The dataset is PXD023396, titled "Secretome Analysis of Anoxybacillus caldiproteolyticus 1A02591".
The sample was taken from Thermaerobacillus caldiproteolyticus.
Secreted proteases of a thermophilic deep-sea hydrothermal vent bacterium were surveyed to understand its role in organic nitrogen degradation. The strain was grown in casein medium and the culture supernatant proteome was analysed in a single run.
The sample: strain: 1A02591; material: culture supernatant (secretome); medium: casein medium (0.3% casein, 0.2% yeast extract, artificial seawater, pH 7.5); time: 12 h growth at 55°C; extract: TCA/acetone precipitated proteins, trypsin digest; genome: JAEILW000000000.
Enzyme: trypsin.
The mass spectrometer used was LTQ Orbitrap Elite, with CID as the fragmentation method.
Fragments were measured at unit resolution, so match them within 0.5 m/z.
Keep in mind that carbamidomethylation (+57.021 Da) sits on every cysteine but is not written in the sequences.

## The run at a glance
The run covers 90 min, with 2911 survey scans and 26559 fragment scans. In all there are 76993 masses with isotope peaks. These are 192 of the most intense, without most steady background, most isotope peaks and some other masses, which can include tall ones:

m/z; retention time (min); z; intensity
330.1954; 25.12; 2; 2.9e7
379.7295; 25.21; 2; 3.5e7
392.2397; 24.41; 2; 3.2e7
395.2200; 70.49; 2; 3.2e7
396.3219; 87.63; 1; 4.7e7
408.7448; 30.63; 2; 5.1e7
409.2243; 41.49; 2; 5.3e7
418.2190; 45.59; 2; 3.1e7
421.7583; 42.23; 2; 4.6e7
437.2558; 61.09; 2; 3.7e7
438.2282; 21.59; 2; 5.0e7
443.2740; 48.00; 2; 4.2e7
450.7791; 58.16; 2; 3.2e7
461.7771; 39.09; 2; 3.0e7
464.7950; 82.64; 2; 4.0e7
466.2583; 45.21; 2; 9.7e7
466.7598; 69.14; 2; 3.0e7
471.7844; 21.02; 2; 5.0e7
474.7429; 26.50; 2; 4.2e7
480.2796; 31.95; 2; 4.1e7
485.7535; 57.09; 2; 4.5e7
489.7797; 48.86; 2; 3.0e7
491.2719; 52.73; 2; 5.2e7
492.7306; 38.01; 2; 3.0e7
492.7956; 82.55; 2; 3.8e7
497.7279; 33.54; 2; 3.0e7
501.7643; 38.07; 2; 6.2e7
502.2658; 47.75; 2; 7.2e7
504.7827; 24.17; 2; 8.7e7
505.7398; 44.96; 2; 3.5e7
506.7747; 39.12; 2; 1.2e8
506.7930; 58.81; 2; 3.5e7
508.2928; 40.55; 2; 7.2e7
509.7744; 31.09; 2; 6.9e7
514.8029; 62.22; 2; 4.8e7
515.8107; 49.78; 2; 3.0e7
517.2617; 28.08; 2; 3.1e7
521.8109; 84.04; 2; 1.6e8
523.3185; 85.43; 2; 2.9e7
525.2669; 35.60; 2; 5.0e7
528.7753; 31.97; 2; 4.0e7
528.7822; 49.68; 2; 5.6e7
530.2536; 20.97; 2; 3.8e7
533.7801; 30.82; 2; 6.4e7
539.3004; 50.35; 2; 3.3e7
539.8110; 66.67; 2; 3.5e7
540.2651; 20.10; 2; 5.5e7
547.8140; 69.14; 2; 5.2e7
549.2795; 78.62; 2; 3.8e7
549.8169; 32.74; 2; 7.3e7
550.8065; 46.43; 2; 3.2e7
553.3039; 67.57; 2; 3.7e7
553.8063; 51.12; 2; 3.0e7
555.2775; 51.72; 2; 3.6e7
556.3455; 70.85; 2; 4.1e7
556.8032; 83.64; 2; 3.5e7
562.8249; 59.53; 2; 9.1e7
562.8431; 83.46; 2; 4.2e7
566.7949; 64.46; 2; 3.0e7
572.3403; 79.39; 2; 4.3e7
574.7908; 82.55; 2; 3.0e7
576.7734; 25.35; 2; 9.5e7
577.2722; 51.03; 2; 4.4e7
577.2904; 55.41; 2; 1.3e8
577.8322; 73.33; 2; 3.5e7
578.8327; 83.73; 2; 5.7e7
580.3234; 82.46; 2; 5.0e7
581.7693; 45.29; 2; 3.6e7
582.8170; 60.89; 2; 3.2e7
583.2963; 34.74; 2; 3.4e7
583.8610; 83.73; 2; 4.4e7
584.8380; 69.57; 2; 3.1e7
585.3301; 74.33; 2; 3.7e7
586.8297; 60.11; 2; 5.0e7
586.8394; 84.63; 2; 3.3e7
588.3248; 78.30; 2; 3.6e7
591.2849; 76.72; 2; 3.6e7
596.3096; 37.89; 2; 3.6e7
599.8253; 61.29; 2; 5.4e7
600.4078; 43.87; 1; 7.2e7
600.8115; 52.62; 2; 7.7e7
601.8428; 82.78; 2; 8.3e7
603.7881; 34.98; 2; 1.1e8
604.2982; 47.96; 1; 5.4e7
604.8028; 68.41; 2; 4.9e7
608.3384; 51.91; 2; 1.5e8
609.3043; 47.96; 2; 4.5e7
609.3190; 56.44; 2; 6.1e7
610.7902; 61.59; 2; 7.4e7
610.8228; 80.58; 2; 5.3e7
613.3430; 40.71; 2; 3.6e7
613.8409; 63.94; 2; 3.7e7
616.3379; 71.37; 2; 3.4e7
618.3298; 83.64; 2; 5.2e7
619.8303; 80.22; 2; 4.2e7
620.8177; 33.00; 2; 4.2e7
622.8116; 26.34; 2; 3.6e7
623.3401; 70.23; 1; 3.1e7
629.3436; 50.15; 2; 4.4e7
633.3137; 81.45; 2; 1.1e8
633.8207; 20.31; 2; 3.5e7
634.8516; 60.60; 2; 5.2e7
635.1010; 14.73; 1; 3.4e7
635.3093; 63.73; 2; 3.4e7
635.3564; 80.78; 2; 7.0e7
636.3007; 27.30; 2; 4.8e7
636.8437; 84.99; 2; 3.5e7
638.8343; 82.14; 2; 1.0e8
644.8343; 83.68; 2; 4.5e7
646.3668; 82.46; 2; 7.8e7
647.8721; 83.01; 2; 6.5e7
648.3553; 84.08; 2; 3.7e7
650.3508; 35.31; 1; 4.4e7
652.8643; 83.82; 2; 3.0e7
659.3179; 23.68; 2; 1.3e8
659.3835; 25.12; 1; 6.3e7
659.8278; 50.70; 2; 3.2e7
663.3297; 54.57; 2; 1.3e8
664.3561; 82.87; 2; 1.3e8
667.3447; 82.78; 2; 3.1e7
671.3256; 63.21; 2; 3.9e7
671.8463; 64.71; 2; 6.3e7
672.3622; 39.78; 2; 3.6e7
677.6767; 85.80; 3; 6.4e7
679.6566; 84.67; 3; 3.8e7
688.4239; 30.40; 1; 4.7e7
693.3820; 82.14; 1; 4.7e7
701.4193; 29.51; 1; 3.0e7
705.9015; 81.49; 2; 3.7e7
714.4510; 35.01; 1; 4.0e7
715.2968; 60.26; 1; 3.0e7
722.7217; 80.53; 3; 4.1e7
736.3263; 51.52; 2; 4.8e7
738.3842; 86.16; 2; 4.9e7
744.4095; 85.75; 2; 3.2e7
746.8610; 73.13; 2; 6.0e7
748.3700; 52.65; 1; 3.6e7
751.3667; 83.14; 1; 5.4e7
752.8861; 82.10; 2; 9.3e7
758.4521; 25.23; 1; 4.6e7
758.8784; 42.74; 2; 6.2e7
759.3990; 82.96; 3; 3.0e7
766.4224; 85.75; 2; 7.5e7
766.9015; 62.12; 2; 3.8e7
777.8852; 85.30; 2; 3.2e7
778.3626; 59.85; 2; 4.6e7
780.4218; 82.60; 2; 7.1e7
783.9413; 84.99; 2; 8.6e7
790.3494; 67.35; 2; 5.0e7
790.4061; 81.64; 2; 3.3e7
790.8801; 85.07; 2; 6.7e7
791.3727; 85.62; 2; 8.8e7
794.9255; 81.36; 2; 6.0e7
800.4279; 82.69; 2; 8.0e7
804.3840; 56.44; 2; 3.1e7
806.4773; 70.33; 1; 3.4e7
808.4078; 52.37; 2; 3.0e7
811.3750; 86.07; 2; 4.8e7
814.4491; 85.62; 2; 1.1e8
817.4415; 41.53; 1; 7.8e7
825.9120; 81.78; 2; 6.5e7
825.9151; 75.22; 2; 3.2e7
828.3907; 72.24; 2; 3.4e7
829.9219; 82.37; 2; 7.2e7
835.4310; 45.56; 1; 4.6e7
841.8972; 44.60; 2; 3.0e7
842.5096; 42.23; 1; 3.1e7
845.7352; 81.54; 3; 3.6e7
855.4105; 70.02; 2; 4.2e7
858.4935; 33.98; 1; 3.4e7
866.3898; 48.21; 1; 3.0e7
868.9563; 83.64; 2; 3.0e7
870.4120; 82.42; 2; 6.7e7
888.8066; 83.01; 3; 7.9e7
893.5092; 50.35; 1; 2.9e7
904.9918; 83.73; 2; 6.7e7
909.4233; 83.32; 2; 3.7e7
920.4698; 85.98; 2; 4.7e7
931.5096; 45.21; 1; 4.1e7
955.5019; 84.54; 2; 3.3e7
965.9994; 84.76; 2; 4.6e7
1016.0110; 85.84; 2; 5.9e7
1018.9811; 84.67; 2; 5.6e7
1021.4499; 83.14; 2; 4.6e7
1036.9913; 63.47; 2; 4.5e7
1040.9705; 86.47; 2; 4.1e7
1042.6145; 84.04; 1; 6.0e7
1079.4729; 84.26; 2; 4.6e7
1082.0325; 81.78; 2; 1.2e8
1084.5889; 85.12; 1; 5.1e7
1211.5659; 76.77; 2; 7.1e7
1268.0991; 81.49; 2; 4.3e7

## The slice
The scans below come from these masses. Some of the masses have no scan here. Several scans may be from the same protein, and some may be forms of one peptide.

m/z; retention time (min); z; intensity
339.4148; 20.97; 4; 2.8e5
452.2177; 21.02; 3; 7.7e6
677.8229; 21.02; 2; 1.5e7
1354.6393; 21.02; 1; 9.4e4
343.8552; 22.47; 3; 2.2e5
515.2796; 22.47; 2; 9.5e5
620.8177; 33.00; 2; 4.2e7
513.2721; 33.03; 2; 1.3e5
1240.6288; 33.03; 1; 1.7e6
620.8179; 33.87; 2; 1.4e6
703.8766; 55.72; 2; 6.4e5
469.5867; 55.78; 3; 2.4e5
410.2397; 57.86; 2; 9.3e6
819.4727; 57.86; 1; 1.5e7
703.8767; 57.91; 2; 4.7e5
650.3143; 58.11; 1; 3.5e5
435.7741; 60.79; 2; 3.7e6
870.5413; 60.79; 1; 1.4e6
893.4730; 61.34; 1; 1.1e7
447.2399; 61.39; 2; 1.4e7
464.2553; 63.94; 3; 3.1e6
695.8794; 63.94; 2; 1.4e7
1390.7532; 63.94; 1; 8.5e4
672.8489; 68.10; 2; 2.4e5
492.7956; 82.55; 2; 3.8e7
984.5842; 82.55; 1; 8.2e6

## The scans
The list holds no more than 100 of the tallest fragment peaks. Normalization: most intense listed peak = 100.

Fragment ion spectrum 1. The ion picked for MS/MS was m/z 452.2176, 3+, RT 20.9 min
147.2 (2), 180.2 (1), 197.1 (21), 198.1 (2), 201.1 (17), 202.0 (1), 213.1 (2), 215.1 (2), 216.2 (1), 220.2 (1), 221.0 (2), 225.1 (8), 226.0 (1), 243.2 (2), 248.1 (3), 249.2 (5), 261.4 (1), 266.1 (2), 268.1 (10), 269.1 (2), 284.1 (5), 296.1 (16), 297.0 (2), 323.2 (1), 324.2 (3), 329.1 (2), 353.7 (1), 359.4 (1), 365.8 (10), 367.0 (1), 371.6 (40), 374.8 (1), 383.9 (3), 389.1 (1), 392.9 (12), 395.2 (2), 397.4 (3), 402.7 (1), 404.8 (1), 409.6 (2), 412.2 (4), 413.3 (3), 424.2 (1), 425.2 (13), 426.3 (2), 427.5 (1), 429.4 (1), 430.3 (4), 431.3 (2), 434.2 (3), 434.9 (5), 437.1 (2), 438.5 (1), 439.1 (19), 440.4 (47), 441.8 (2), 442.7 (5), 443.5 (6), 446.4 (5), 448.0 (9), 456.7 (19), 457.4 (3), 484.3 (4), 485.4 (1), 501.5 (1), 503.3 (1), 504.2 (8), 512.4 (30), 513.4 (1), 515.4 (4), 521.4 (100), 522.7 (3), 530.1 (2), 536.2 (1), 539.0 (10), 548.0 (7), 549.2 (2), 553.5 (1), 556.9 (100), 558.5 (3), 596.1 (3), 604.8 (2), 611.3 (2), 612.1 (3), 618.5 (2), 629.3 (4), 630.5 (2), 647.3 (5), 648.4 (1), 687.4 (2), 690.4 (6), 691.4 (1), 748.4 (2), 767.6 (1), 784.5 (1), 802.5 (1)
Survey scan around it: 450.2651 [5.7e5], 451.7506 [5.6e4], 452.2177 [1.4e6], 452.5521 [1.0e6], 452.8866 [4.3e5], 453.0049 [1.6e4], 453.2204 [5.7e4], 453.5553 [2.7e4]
Peak identities:
  521.4 y8++
  556.9 y9++
  371.6 y9+++
  512.4 y8-H2O++
  456.7 y7++
  296.1 b3-H2O+
  425.2 b4-H2O+
  392.9 y6++
  647.3 y5+
  284.1 y2+
  484.3 y4+
  324.2 y5++
  243.2 b2+
  426.3 b4-H2O+ 13C
  648.4 y5+ 13C
  485.4 y4+ 13C
ID: ELAEQHYAEHK
How sure: high, 99%
Other contenders: none
Source protein: Nucleoside diphosphate kinase (ndk, A0A7V9Z6Q1, Thermaerobacillus caldiproteolyticus)

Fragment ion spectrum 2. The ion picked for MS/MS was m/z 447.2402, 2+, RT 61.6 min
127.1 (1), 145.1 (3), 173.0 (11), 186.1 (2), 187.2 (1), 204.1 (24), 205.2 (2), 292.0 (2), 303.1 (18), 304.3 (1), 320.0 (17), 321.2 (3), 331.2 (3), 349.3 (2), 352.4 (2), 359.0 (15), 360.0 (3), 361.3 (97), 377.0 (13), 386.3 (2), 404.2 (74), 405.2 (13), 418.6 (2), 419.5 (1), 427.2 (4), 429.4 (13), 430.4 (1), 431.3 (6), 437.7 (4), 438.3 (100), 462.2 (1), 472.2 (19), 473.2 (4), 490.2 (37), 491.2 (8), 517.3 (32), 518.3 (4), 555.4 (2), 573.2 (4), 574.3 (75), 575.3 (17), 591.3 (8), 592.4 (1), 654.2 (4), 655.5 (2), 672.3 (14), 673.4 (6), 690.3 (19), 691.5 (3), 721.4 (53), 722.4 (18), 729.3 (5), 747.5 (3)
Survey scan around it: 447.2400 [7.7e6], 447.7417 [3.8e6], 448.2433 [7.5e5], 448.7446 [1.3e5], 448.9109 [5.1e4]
Peak identities:
  438.3 prec-H2O++
  361.3 y7++
  574.3 y6+
  404.2 y4+
  721.4 y7+
  490.2 b5+
  517.3 y5+
  204.1 y2+
  690.3 b7+
  472.2 b5-H2O+
  303.1 y3+
  722.4 y7+ 13C
  575.3 y6+ 13C
  320.0 b3+
  359.0 b4-H2O+
  672.3 b7-H2O+
  377.0 b4+
  405.2 y4+ 13C
  173.0 b2+
  591.3 b6+
  491.2 b5+ 13C
  673.4 b7-H2O+ 13C
  729.3 b8-H2O+
  473.2 b5-H2O+ 13C
  518.3 y5+ 13C
  573.2 b6-H2O+
  691.5 b7+ 13C
  145.1 a2+
  360.0 b4-H2O+ 13C
  186.1 y2-H2O+
  292.0 a3+
  592.4 b6+ 13C
ID: GDFGLTVGK
How sure: high, 99%
Other contenders: none
Source protein: Nucleoside diphosphate kinase (ndk, A0A7V9Z6Q1, Thermaerobacillus caldiproteolyticus)

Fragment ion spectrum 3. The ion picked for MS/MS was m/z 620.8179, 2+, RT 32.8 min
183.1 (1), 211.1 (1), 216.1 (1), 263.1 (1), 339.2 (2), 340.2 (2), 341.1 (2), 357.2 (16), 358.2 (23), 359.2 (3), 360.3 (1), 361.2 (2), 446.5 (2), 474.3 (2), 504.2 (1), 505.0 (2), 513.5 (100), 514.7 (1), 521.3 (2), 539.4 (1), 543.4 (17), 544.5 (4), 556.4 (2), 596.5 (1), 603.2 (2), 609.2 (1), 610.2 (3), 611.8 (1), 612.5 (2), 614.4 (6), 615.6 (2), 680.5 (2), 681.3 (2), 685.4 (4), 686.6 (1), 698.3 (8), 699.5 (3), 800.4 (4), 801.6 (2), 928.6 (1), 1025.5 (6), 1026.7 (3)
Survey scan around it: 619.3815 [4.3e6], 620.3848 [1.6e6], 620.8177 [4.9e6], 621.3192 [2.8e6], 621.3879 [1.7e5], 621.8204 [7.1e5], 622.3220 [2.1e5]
Peak identities:
  513.5 y10++
  543.4 y5+
  698.3 b7+
  1025.5 y10+
  614.4 y6+
  800.4 y8+
  544.5 y5+ 13C
  685.4 y7+
  1026.7 y10+ 13C
  610.2 b6-NH3+
  699.5 b7+ 13C
  801.6 y8+ 13C
  615.6 y6+ 13C
  686.6 y7+ 13C
ID: TNPQDAAPGTIR
How sure: high, 99%
Other contenders: none
Source protein: Nucleoside diphosphate kinase (ndk, A0A7V9Z6Q1, Thermaerobacillus caldiproteolyticus)

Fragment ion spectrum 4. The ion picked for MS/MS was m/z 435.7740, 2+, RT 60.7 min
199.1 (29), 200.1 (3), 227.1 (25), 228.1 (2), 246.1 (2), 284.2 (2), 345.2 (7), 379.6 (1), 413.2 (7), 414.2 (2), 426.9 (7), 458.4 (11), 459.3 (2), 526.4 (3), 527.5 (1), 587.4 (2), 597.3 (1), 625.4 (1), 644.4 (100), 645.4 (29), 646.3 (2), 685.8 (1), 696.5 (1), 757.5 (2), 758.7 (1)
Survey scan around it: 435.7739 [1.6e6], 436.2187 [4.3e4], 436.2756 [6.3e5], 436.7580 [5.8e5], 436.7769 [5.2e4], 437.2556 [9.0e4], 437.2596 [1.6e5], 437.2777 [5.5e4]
Peak identities:
  644.4 y6+
  645.4 y6+ 13C
  199.1 a2+
  227.1 b2+
  458.4 y4+
  426.9 prec-H2O++
  413.2 b4+
  345.2 y3+
  526.4 b5+
  587.4 y5+
  459.3 y4+ 13C
  246.1 y2+
  284.2 b3+
  414.2 b4+ 13C
  696.5 b7+
  625.4 b6+
  527.5 b5+ 13C
ID: LIGEIVAR
How sure: high, 99%
Other contenders: none
Source protein: Nucleoside diphosphate kinase (ndk, A0A7V9Z6Q1, Thermaerobacillus caldiproteolyticus)

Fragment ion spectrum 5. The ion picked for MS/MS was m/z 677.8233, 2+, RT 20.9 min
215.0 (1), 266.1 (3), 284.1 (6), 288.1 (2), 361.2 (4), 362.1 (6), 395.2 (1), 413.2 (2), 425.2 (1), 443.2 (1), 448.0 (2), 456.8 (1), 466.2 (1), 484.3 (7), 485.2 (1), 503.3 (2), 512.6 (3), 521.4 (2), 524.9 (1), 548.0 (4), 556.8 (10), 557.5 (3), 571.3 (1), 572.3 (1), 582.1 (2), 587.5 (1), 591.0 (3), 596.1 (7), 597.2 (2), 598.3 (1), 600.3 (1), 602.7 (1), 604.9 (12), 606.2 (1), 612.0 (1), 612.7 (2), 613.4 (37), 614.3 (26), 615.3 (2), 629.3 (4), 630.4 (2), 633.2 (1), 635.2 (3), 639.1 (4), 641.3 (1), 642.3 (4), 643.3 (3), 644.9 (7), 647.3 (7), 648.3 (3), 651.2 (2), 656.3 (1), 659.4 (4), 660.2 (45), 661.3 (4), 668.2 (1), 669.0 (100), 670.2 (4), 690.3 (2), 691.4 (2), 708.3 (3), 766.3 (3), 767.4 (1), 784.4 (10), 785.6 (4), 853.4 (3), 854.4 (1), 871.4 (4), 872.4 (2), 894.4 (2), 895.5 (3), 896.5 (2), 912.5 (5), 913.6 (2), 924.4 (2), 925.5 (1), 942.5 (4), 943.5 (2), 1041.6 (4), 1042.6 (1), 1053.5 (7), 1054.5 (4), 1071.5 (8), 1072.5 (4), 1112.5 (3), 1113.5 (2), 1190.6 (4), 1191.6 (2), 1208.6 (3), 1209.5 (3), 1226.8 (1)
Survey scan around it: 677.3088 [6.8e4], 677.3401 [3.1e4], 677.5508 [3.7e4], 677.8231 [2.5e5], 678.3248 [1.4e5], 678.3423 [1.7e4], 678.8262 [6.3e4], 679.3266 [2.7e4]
The same neutral mass as scan 1, in a different charge state and at about the same time. The peaks in common include that scan's y2+, y4+, y5+, y8++ and y9++.
Peak identities:
  669.0 prec-H2O++
  613.4 y10++
  556.8 y9++
  784.4 y6+
  1071.5 b9+
  1053.5 b9-H2O+
  647.3 y5+
  484.3 y4+
  284.1 y2+
  912.5 y7+
  785.6 y6+ 13C
  942.5 b8+
  1190.6 b10-H2O+
  871.4 b7+
  1041.6 y8+
  629.3 y5-H2O+
  1072.5 b9+ 13C
  895.5 y7-NH3+
  708.3 b6+
  266.1 y2-H2O+
  853.4 b7-H2O+
  1112.5 y9+
  766.3 y6-H2O+
  648.3 y5+ 13C
  924.4 b8-H2O+
  690.3 b6-H2O+
  521.4 y8++
  913.6 y7+ 13C
  1113.5 y9+ 13C
  896.5 y7-NH3+ 13C
  943.5 b8+ 13C
  872.4 b7+ 13C
  485.2 y4+ 13C
  1042.6 y8+ 13C
ID: ELAEQHYAEHK
How sure: high, 99%
Other contenders: none
Source protein: Nucleoside diphosphate kinase (ndk, A0A7V9Z6Q1, Thermaerobacillus caldiproteolyticus)

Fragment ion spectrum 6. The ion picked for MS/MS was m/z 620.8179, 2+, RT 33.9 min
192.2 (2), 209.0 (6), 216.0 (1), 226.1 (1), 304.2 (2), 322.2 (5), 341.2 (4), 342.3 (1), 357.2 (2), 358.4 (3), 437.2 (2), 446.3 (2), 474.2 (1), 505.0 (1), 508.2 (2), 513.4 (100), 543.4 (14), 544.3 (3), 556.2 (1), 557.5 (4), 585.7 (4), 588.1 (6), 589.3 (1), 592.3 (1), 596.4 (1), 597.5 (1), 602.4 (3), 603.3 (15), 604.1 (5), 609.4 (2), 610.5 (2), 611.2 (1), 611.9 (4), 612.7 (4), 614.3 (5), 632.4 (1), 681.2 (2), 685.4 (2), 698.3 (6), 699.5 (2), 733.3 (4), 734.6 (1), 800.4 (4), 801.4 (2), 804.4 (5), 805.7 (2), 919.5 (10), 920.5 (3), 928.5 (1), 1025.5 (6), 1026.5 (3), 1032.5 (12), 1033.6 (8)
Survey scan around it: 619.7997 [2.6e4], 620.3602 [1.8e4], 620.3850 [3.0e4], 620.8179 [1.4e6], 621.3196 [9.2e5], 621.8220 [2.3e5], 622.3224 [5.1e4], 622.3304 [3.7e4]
The same precursor as scan 3. Shared peaks include that scan's b7+, y5+, y6+, y7+, y8+, y10+ and y10++.
Peak identities:
  513.4 y10++
  543.4 y5+
  698.3 b7+
  1025.5 y10+
  614.3 y6+
  800.4 y8+
  611.9 prec-H2O++
  544.3 y5+ 13C
  1026.5 y10+ 13C
  681.2 b7-NH3+
  685.4 y7+
  699.5 b7+ 13C
  801.4 y8+ 13C
  446.3 y4+
ID: TNPQDAAPGTIR
How sure: high, 99%
Other contenders: none
Source protein: Nucleoside diphosphate kinase (ndk, A0A7V9Z6Q1, Thermaerobacillus caldiproteolyticus)

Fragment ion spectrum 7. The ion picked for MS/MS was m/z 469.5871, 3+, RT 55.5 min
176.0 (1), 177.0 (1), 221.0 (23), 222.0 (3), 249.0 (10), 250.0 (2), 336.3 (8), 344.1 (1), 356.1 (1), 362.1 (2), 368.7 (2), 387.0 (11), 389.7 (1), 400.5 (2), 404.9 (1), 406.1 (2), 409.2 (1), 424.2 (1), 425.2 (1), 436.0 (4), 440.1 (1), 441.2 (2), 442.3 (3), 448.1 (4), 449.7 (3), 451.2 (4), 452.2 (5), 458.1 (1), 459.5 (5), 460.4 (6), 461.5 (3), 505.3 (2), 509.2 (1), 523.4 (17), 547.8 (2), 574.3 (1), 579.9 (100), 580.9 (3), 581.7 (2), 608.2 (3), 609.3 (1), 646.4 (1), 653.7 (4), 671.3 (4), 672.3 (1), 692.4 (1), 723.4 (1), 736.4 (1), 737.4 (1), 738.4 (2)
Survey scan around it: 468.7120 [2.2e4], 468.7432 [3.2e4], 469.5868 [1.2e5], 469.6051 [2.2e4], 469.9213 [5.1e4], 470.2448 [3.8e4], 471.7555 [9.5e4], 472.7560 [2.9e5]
Peak identities:
  579.9 y10++
  221.0 a2+
  523.4 y9++
  387.0 y10+++
  249.0 b2+
  336.3 y6++
  671.3 y6+
  449.7 y8++
  608.2 b5+
  442.3 y4-NH3+
  400.5 y7++
  672.3 y6+ 13C
  609.3 b5+ 13C
ID: TFLM(+15.99)VKPDGVQR
How sure: high, 99%
Other contenders: none
Source protein: Nucleoside diphosphate kinase (ndk, A0A7V9Z6Q1, Thermaerobacillus caldiproteolyticus)

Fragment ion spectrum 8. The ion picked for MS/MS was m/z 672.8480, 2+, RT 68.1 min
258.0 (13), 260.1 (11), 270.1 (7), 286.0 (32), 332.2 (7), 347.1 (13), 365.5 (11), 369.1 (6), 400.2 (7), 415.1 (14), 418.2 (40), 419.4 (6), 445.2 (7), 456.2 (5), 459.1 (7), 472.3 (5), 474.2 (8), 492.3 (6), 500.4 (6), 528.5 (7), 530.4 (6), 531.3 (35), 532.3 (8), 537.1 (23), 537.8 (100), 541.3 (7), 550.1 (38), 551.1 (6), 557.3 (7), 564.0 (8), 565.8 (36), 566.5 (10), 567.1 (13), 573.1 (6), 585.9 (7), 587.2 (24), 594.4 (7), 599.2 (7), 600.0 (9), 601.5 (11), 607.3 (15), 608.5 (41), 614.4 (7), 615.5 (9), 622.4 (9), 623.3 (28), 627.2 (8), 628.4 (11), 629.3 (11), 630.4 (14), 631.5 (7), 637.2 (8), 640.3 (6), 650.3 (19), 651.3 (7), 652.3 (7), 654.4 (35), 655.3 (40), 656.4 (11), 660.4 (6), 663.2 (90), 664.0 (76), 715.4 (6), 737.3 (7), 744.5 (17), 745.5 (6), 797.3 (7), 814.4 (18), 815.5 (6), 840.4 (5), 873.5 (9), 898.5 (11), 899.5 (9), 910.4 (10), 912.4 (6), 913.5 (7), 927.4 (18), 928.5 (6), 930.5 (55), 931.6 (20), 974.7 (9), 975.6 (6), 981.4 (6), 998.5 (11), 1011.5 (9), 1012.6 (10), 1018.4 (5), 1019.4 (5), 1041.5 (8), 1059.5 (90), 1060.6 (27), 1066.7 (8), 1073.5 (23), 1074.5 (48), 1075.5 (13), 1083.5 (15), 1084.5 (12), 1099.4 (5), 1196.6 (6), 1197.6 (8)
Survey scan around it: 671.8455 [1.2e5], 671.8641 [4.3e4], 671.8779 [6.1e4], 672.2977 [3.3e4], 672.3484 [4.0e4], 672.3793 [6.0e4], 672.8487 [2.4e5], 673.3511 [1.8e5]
Peak identities:
  1059.5 y10+
  930.5 y9+
  418.2 y4+
  531.3 y5+
  286.0 b2+
  623.3 y11++
  1060.6 y10+ 13C
  931.6 y9+ 13C
  927.4 b8+
  814.4 b7+
  744.5 y7+
  415.1 b3+
  630.4 y6+
  258.0 a2+
  347.1 y3+
  998.5 b9+
  910.4 b8-NH3+
  873.5 y8+
  1041.5 y10-H2O+
  532.3 y5+ 13C
  797.3 b7-NH3+
  400.2 y4-H2O+
  631.5 y6+ 13C
  913.5 y9-NH3+
  530.4 y10++
  981.4 b9-NH3+
  715.4 b6+
  928.5 b8+ 13C
  745.5 y7+ 13C
  912.4 y9-H2O+
  815.5 b7+ 13C
  472.3 b4+
  1099.4 b10+
ID: VWEGENVIATAR
How sure: high, 99%
Other contenders: none
Source protein: Nucleoside diphosphate kinase (ndk, A0A7V9Z6Q1, Thermaerobacillus caldiproteolyticus)

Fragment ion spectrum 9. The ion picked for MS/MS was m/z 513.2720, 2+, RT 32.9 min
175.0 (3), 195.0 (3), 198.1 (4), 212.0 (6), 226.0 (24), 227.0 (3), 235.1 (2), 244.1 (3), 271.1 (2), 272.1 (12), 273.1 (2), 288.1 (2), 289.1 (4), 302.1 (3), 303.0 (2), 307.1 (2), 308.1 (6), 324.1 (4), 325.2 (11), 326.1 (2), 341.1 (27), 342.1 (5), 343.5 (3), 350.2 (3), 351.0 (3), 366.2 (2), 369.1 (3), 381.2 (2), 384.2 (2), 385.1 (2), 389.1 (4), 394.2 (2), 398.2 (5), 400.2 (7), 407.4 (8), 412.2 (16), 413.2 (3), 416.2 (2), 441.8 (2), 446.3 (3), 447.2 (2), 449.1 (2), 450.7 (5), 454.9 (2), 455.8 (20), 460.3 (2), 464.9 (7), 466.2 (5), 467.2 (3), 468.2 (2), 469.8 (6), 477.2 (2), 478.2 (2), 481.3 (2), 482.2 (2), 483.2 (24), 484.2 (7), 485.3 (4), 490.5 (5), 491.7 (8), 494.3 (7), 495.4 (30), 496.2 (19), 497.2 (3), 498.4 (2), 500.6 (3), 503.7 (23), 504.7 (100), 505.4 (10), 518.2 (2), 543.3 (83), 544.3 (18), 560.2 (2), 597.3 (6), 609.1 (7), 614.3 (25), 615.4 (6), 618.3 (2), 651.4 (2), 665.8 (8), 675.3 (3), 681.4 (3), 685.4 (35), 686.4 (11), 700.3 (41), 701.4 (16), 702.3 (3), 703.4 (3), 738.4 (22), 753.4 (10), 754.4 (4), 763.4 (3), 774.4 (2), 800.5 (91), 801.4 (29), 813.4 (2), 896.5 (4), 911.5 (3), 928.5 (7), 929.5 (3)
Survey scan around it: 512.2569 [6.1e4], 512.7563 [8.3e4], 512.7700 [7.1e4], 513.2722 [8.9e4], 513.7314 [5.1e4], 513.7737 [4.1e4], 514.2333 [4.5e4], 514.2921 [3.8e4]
Relative to scan 3, the neutral mass is about 215.09 Da lighter. The two peak together, so the shorter may have broken off the longer in the ion source. Shared peaks include scan 3's y5+, y6+, y7+ and y8+. Shifted by that mass: scan 3's b7+ to 483.2 (b5+ here).
Peak identities:
  504.7 prec-H2O++
  800.5 y8+
  543.3 y5+
  685.4 y7+
  801.4 y8+ 13C
  341.1 b3+
  614.3 y6+
  226.0 b2+
  483.2 b5+
  738.4 b8+
  455.8 y9-H2O++
  544.3 y5+ 13C
  412.2 b4+
  272.1 y5++
  686.4 y7+ 13C
  484.2 b5+ 13C
  928.5 y9+
  615.4 y6+ 13C
  597.3 y6-NH3+
  466.2 b5-NH3+
  198.1 a2+
  324.1 b3-NH3+
  929.5 y9+ 13C
  413.2 b4+ 13C
  911.5 y9-NH3+
  175.0 y1+
  446.3 y4+
  384.2 a4+
  288.1 y2+
  394.2 b4-H2O+
ID: PQDAAPGTIR
How sure: high, 99%
Other contenders: none
Source protein: Nucleoside diphosphate kinase (ndk, A0A7V9Z6Q1, Thermaerobacillus caldiproteolyticus)

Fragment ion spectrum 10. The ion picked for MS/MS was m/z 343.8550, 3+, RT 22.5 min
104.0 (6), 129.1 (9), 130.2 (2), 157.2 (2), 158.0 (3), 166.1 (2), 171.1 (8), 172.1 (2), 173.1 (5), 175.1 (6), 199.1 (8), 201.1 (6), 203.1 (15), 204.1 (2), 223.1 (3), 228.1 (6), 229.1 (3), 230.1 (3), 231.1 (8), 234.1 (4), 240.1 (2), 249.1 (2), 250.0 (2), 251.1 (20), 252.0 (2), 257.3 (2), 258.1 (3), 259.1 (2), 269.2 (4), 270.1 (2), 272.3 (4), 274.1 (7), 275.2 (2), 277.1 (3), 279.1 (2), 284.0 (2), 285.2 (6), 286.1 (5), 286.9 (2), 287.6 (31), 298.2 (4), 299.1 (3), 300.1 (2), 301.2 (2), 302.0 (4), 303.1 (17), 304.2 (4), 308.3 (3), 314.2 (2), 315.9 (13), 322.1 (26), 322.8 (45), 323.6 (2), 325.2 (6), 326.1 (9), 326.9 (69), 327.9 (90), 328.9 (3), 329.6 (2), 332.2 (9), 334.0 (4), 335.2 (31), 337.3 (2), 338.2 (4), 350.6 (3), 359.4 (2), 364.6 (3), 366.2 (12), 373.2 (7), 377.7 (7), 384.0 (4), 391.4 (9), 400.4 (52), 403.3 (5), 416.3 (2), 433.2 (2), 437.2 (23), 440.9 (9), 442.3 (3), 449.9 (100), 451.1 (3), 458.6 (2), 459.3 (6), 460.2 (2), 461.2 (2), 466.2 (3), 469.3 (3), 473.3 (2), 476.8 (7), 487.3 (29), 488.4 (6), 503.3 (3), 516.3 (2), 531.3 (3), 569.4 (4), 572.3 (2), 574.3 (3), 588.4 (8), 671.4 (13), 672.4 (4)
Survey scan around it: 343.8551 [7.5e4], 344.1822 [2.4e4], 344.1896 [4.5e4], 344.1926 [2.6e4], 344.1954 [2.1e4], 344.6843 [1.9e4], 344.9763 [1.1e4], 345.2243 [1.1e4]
Relative to scan 7, this peptide measures about 377.20 Da lighter. Shared peaks include scan 7's y6+, y7++ and y8++. Shifted by that mass: that scan's b5+ to 231.1 (b2+ here).
Peak identities:
  449.9 y8++
  400.4 y7++
  287.6 y5++
  303.1 y2+
  203.1 a2+
  671.4 y6+
  391.4 y7-H2O++
  440.9 y8-H2O++
  231.1 b2+
  459.3 y4+
  175.1 y1+
  672.4 y6+ 13C
  574.3 y5+
  460.2 y4+ 13C
ID: MVKPDGVQR
How sure: high, 99%
Other contenders: none
Source protein: Nucleoside diphosphate kinase (ndk, A0A7V9Z6Q1, Thermaerobacillus caldiproteolyticus)

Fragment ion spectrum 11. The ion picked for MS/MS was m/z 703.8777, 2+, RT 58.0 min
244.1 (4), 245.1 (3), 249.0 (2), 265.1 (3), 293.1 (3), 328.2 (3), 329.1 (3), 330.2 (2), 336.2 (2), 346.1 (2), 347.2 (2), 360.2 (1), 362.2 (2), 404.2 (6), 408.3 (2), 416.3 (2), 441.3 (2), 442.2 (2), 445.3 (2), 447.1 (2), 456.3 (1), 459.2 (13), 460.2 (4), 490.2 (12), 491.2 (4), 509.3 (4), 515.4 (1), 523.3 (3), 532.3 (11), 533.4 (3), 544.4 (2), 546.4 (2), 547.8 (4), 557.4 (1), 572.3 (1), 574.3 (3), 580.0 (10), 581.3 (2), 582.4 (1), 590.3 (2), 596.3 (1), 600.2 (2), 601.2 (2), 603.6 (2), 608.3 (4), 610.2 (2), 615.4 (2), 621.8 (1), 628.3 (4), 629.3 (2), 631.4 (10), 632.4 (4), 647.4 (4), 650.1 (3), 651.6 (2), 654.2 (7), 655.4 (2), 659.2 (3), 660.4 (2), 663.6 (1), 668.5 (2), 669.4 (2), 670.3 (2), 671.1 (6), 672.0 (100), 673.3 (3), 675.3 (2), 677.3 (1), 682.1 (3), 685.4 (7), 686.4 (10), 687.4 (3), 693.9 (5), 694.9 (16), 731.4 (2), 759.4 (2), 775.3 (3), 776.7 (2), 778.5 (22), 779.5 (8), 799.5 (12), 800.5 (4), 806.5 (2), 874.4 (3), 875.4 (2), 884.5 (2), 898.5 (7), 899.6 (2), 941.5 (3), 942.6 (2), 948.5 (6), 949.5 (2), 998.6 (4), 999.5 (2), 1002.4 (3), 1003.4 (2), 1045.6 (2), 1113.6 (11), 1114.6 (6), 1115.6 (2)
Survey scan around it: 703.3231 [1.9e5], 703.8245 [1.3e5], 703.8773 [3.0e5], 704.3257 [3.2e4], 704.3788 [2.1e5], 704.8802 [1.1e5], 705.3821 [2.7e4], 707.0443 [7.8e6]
Compared with scan 10, this peptide measures about 377.20 Da heavier. The peaks in common include that scan's y4+ and y5+. Moved by the same mass: scan 10's b2+ to 608.3 (b5+ here).
Peak identities:
  694.9 prec-H2O++
  459.2 y4+
  799.5 y7+
  580.0 y10++
  898.5 y8+
  948.5 b8+
  800.5 y7+ 13C
  509.3 b4+
  608.3 b5+
  460.2 y4+ 13C
  574.3 y5+
  949.5 b8+ 13C
  899.6 y8+ 13C
  590.3 b5-H2O+
ID: TFLM(+15.99)VKPDGVQR
How sure: high, 99%
Other contenders: none
Source protein: Nucleoside diphosphate kinase (ndk, A0A7V9Z6Q1, Thermaerobacillus caldiproteolyticus)

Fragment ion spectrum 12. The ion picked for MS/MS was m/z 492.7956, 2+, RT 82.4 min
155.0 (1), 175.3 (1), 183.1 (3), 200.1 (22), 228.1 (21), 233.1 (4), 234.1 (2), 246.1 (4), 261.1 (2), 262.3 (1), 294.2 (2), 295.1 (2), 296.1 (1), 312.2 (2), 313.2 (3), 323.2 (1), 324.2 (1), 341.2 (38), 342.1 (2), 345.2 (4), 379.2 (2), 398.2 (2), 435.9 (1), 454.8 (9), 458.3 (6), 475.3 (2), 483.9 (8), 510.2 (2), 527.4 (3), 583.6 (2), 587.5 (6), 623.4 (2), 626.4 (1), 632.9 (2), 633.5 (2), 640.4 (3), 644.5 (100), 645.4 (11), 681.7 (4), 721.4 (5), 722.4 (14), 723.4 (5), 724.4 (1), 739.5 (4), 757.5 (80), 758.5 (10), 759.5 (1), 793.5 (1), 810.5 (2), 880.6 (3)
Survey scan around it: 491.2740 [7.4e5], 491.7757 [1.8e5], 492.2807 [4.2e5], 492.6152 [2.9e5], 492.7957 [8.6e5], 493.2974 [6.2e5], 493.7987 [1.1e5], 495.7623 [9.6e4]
Relative to scan 4, this peptide measures about 114.04 Da heavier. The peaks in common include that scan's y2+, y3+, y4+, y5+ and y6+. Shifted by that mass: scan 4's b2+ to 341.2 (b3+ here), b3+ to 398.2 (b4+ here), b4+ to 527.4 (b5+ here), b5+ to 640.4 (b6+ here).
Peak identities:
  644.5 y6+
  757.5 y7+
  341.2 b3+
  200.1 a2+
  228.1 b2+
  722.4 b7-NH3+
  645.4 y6+ 13C
  758.5 y7+ 13C
  483.9 prec-H2O++
  458.3 y4+
  587.5 y5+
  721.4 b7-H2O+
  723.4 b7-NH3+ 13C
  345.2 y3+
  246.1 y2+
  640.4 b6+
  313.2 a3+
  527.4 b5+
  398.2 b4+
  294.2 y5++
  379.2 y7++
ID: NLIGEIVAR
How sure: high, 99%
Other contenders: none
Source protein: Nucleoside diphosphate kinase (ndk, A0A7V9Z6Q1, Thermaerobacillus caldiproteolyticus)

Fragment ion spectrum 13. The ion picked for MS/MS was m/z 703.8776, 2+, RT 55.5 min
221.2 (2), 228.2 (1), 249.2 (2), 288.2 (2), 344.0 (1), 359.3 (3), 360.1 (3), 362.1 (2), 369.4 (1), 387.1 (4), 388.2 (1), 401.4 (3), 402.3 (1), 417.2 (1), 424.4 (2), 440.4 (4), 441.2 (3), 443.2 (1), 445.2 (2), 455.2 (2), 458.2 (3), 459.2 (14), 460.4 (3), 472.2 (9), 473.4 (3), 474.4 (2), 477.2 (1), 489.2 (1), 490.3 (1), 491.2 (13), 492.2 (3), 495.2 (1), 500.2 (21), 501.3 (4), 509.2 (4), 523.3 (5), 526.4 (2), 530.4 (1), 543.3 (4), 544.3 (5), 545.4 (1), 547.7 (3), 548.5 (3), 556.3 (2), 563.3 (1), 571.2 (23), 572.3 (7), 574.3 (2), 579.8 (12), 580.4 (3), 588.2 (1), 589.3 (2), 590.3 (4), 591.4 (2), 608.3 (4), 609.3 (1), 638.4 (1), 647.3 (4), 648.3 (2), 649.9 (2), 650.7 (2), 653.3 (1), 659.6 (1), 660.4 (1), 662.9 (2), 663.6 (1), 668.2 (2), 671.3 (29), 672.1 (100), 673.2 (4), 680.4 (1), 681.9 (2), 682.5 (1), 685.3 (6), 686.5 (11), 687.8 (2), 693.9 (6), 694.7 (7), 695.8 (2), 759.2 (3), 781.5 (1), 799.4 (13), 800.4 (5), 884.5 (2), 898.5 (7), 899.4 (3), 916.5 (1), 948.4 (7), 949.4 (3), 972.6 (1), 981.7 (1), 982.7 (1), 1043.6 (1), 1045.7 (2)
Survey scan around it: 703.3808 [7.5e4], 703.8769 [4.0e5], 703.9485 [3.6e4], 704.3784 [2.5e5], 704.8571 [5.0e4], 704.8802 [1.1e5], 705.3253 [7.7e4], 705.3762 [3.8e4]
The same precursor as scan 11, but 3 min earlier. Recurring here: scan 11's b4+, b5+, b8+, y4+, y5+, y7+, y8+ and y10++.
Peak identities:
  671.3 y6+
  571.2 y10-H2O++ or y10-NH3++
  459.2 y4+
  799.4 y7+
  491.2 b4-H2O+
  579.8 y10++
  898.5 y8+
  948.4 b8+
  523.3 y9++
  800.4 y7+ 13C
  509.2 b4+
  608.3 b5+
  590.3 b5-H2O+
  899.4 y8+ 13C
  949.4 b8+ 13C
  249.2 b2+
  574.3 y5+
  556.3 y5-H2O+
  609.3 b5+ 13C
ID: TFLM(+15.99)VKPDGVQR
How sure: high, 99%
Other contenders: none
Source protein: Nucleoside diphosphate kinase (ndk, A0A7V9Z6Q1, Thermaerobacillus caldiproteolyticus)

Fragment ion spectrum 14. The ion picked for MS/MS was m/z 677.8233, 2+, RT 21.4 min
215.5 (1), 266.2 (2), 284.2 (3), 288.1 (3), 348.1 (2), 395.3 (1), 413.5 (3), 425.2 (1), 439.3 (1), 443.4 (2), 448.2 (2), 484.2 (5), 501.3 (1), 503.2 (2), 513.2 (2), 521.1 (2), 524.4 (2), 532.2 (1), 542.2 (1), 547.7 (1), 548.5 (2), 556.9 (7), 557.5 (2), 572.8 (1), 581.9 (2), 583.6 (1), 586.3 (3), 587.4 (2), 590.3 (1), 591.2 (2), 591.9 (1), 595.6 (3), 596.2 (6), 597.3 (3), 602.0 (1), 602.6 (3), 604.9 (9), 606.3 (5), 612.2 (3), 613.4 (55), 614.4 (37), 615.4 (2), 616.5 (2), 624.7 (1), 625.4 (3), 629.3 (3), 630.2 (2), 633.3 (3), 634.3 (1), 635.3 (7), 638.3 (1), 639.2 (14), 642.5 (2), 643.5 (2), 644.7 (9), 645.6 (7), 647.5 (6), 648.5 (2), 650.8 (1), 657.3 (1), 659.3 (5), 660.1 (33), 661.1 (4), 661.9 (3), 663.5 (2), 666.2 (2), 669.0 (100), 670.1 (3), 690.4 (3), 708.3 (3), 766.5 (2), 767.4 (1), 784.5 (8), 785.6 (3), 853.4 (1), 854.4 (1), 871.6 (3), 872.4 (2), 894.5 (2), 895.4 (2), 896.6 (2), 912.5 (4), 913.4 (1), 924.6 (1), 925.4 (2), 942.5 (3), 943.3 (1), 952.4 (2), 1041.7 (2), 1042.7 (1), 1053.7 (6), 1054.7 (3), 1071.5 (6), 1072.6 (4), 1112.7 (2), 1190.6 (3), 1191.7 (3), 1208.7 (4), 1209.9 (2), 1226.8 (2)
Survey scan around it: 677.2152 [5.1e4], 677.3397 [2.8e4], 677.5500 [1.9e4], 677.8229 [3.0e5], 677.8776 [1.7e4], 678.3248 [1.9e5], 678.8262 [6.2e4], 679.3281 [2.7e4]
The same precursor as scan 5. Shared peaks include scan 5's b9+, y2+, y5+, y6+, y7+, y8+, y9+ and y10++.
Peak identities:
  669.0 prec-H2O++
  613.4 y10++
  784.5 y6+
  1071.5 b9+
  1053.7 b9-H2O+
  647.5 y5+
  1072.6 b9+ 13C
  912.5 y7+
  690.4 b6-H2O+
  708.3 b6+
  871.6 b7+
  1191.7 b10-NH3+
  1190.6 b10-H2O+
  785.6 y6+ 13C
  629.3 y5-H2O+
  942.5 b8+
  413.5 y3+
  284.2 y2+
  266.2 y2-H2O+
  443.4 b4+
  1112.7 y9+
  895.4 y7-NH3+
  1041.7 y8+
  648.5 y5+ 13C
  894.5 y7-H2O+
  896.6 y7-NH3+ 13C
  943.3 b8+ 13C
  913.4 y7+ 13C
  1042.7 y8+ 13C
ID: ELAEQHYAEHK
How sure: high, 99%
Other contenders: none
Source protein: Nucleoside diphosphate kinase (ndk, A0A7V9Z6Q1, Thermaerobacillus caldiproteolyticus)

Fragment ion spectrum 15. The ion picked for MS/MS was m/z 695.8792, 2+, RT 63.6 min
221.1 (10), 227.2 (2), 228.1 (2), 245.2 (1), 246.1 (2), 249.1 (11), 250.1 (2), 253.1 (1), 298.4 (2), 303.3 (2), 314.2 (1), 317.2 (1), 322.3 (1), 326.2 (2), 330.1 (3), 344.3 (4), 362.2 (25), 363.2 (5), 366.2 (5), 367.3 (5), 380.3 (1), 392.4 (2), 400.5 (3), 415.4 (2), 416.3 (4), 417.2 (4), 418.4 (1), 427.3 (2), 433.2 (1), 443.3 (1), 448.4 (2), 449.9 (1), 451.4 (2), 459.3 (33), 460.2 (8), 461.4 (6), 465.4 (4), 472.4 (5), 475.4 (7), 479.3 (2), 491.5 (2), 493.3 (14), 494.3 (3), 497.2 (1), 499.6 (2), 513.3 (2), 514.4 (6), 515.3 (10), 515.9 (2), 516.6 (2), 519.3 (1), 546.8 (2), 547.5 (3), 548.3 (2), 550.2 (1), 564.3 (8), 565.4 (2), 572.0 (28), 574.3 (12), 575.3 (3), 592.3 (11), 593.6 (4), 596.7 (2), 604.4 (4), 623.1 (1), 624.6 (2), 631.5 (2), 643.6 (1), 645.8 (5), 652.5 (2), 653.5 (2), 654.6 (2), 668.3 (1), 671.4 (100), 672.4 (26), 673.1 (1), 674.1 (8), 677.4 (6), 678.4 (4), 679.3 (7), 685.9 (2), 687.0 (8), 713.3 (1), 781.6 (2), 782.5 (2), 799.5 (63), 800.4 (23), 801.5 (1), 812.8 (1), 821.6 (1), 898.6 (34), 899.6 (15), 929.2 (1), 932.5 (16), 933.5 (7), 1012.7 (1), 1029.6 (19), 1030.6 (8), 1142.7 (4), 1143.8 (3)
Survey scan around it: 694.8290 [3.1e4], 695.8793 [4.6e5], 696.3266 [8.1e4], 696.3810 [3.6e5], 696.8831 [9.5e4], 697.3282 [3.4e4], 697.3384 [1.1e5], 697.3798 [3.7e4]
Compared with scan 7, the neutral mass is about 16.00 Da lighter. Recurring here: that scan's b2+ and y6+. Moved by the same mass, divided by the ion's charge: that scan's b5+ to 592.3, y9++ to 515.3, y10++ to 572.0.
Peak identities:
  671.4 y6+
  799.5 y7+
  898.6 y8+
  459.3 y4+
  572.0 y10++
  672.4 y6+ 13C
  362.2 b3+
  1029.6 y9+
  932.5 b8+
  899.6 y8+ 13C
  493.3 b4+
  574.3 y5+ or b5-H2O+
  249.1 b2+
  592.3 b5+
  221.1 a2+
  515.3 y9++
  1030.6 y9+ 13C
  460.2 y4+ 13C
  564.3 a5+
  687.0 prec-H2O++
  933.5 b8+ 13C
  363.2 b3+ 13C
  344.3 b3-H2O+
  465.4 a4+
  1142.7 y10+
  494.3 b4+ 13C
  1143.8 y10+ 13C
ID: TFLMVKPDGVQR
How sure: high, 99%
Other contenders: none
Source protein: Nucleoside diphosphate kinase (ndk, A0A7V9Z6Q1, Thermaerobacillus caldiproteolyticus)

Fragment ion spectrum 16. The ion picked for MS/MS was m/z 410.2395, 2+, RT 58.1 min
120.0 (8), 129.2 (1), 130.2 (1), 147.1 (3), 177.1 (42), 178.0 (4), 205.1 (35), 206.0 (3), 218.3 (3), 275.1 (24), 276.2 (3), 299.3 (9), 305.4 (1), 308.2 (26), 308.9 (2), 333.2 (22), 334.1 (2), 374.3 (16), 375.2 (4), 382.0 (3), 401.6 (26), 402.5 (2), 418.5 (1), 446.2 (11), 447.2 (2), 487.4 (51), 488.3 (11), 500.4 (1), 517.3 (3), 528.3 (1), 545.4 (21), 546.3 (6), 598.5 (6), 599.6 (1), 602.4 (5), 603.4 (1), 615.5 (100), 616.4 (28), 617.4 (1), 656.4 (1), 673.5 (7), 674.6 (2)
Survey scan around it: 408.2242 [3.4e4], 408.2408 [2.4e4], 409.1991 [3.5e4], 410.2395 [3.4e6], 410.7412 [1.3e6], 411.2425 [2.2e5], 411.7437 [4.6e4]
Peak identities:
  615.5 y6+
  487.4 y5+
  177.1 a2+
  205.1 b2+
  616.4 y6+ 13C
  308.2 y6++
  401.6 prec-H2O++
  275.1 y3+
  333.2 b3+
  545.4 b5+
  374.3 y4+
  446.2 b4+
  488.3 y5+ 13C
  120.0 imm F
  673.5 b7+
  546.3 b5+ 13C
  598.5 y6-NH3+
  602.4 b6+
  375.2 y4+ 13C
  147.1 y1+
  382.0 y7++
  517.3 a5+
  674.6 b7+ 13C
  447.2 b4+ 13C
  599.6 y6-NH3+ 13C
  603.4 b6+ 13C
ID: GFQLVGAK
How sure: high, 99%
Other contenders: none
Source protein: Nucleoside diphosphate kinase (ndk, A0A7V9Z6Q1, Thermaerobacillus caldiproteolyticus)

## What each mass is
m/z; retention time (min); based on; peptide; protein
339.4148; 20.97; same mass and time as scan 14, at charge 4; ELAEQHYAEHK; ndk
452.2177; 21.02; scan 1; ELAEQHYAEHK; ndk
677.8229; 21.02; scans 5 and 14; ELAEQHYAEHK; ndk
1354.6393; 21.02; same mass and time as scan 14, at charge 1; ELAEQHYAEHK; ndk
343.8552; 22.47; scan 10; MVKPDGVQR; ndk
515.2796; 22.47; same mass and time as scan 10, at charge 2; MVKPDGVQR; ndk
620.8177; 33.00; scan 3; TNPQDAAPGTIR; ndk
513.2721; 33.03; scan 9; PQDAAPGTIR; ndk
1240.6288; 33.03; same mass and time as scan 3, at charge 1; TNPQDAAPGTIR; ndk
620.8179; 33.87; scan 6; TNPQDAAPGTIR; ndk
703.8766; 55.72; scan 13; TFLM(+15.99)VKPDGVQR; ndk
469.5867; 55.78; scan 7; TFLM(+15.99)VKPDGVQR; ndk
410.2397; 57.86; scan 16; GFQLVGAK; ndk
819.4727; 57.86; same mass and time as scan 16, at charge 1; GFQLVGAK; ndk
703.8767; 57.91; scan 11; TFLM(+15.99)VKPDGVQR; ndk
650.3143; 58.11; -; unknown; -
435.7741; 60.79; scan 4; LIGEIVAR; ndk
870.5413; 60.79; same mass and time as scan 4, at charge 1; LIGEIVAR; ndk
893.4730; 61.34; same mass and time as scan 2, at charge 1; GDFGLTVGK; ndk
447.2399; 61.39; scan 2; GDFGLTVGK; ndk
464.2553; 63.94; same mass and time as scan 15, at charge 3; TFLMVKPDGVQR; ndk
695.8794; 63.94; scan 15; TFLMVKPDGVQR; ndk
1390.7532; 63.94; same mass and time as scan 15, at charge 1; TFLMVKPDGVQR; ndk
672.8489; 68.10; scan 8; VWEGENVIATAR; ndk
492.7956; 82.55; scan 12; NLIGEIVAR; ndk
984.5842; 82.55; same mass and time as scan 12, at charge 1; NLIGEIVAR; ndk

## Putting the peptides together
- Scans 1, 2, 3, 4, 5, 6, 7, 8, 9, 10, 11, 12, 13, 14, 15 and 16: 10 peptides of Nucleoside diphosphate kinase (ndk, A0A7V9Z6Q1, Thermaerobacillus caldiproteolyticus). These scans cover residues 4-24, 29-36, 43-53, 74-85 and 91-111 of its 148 residues.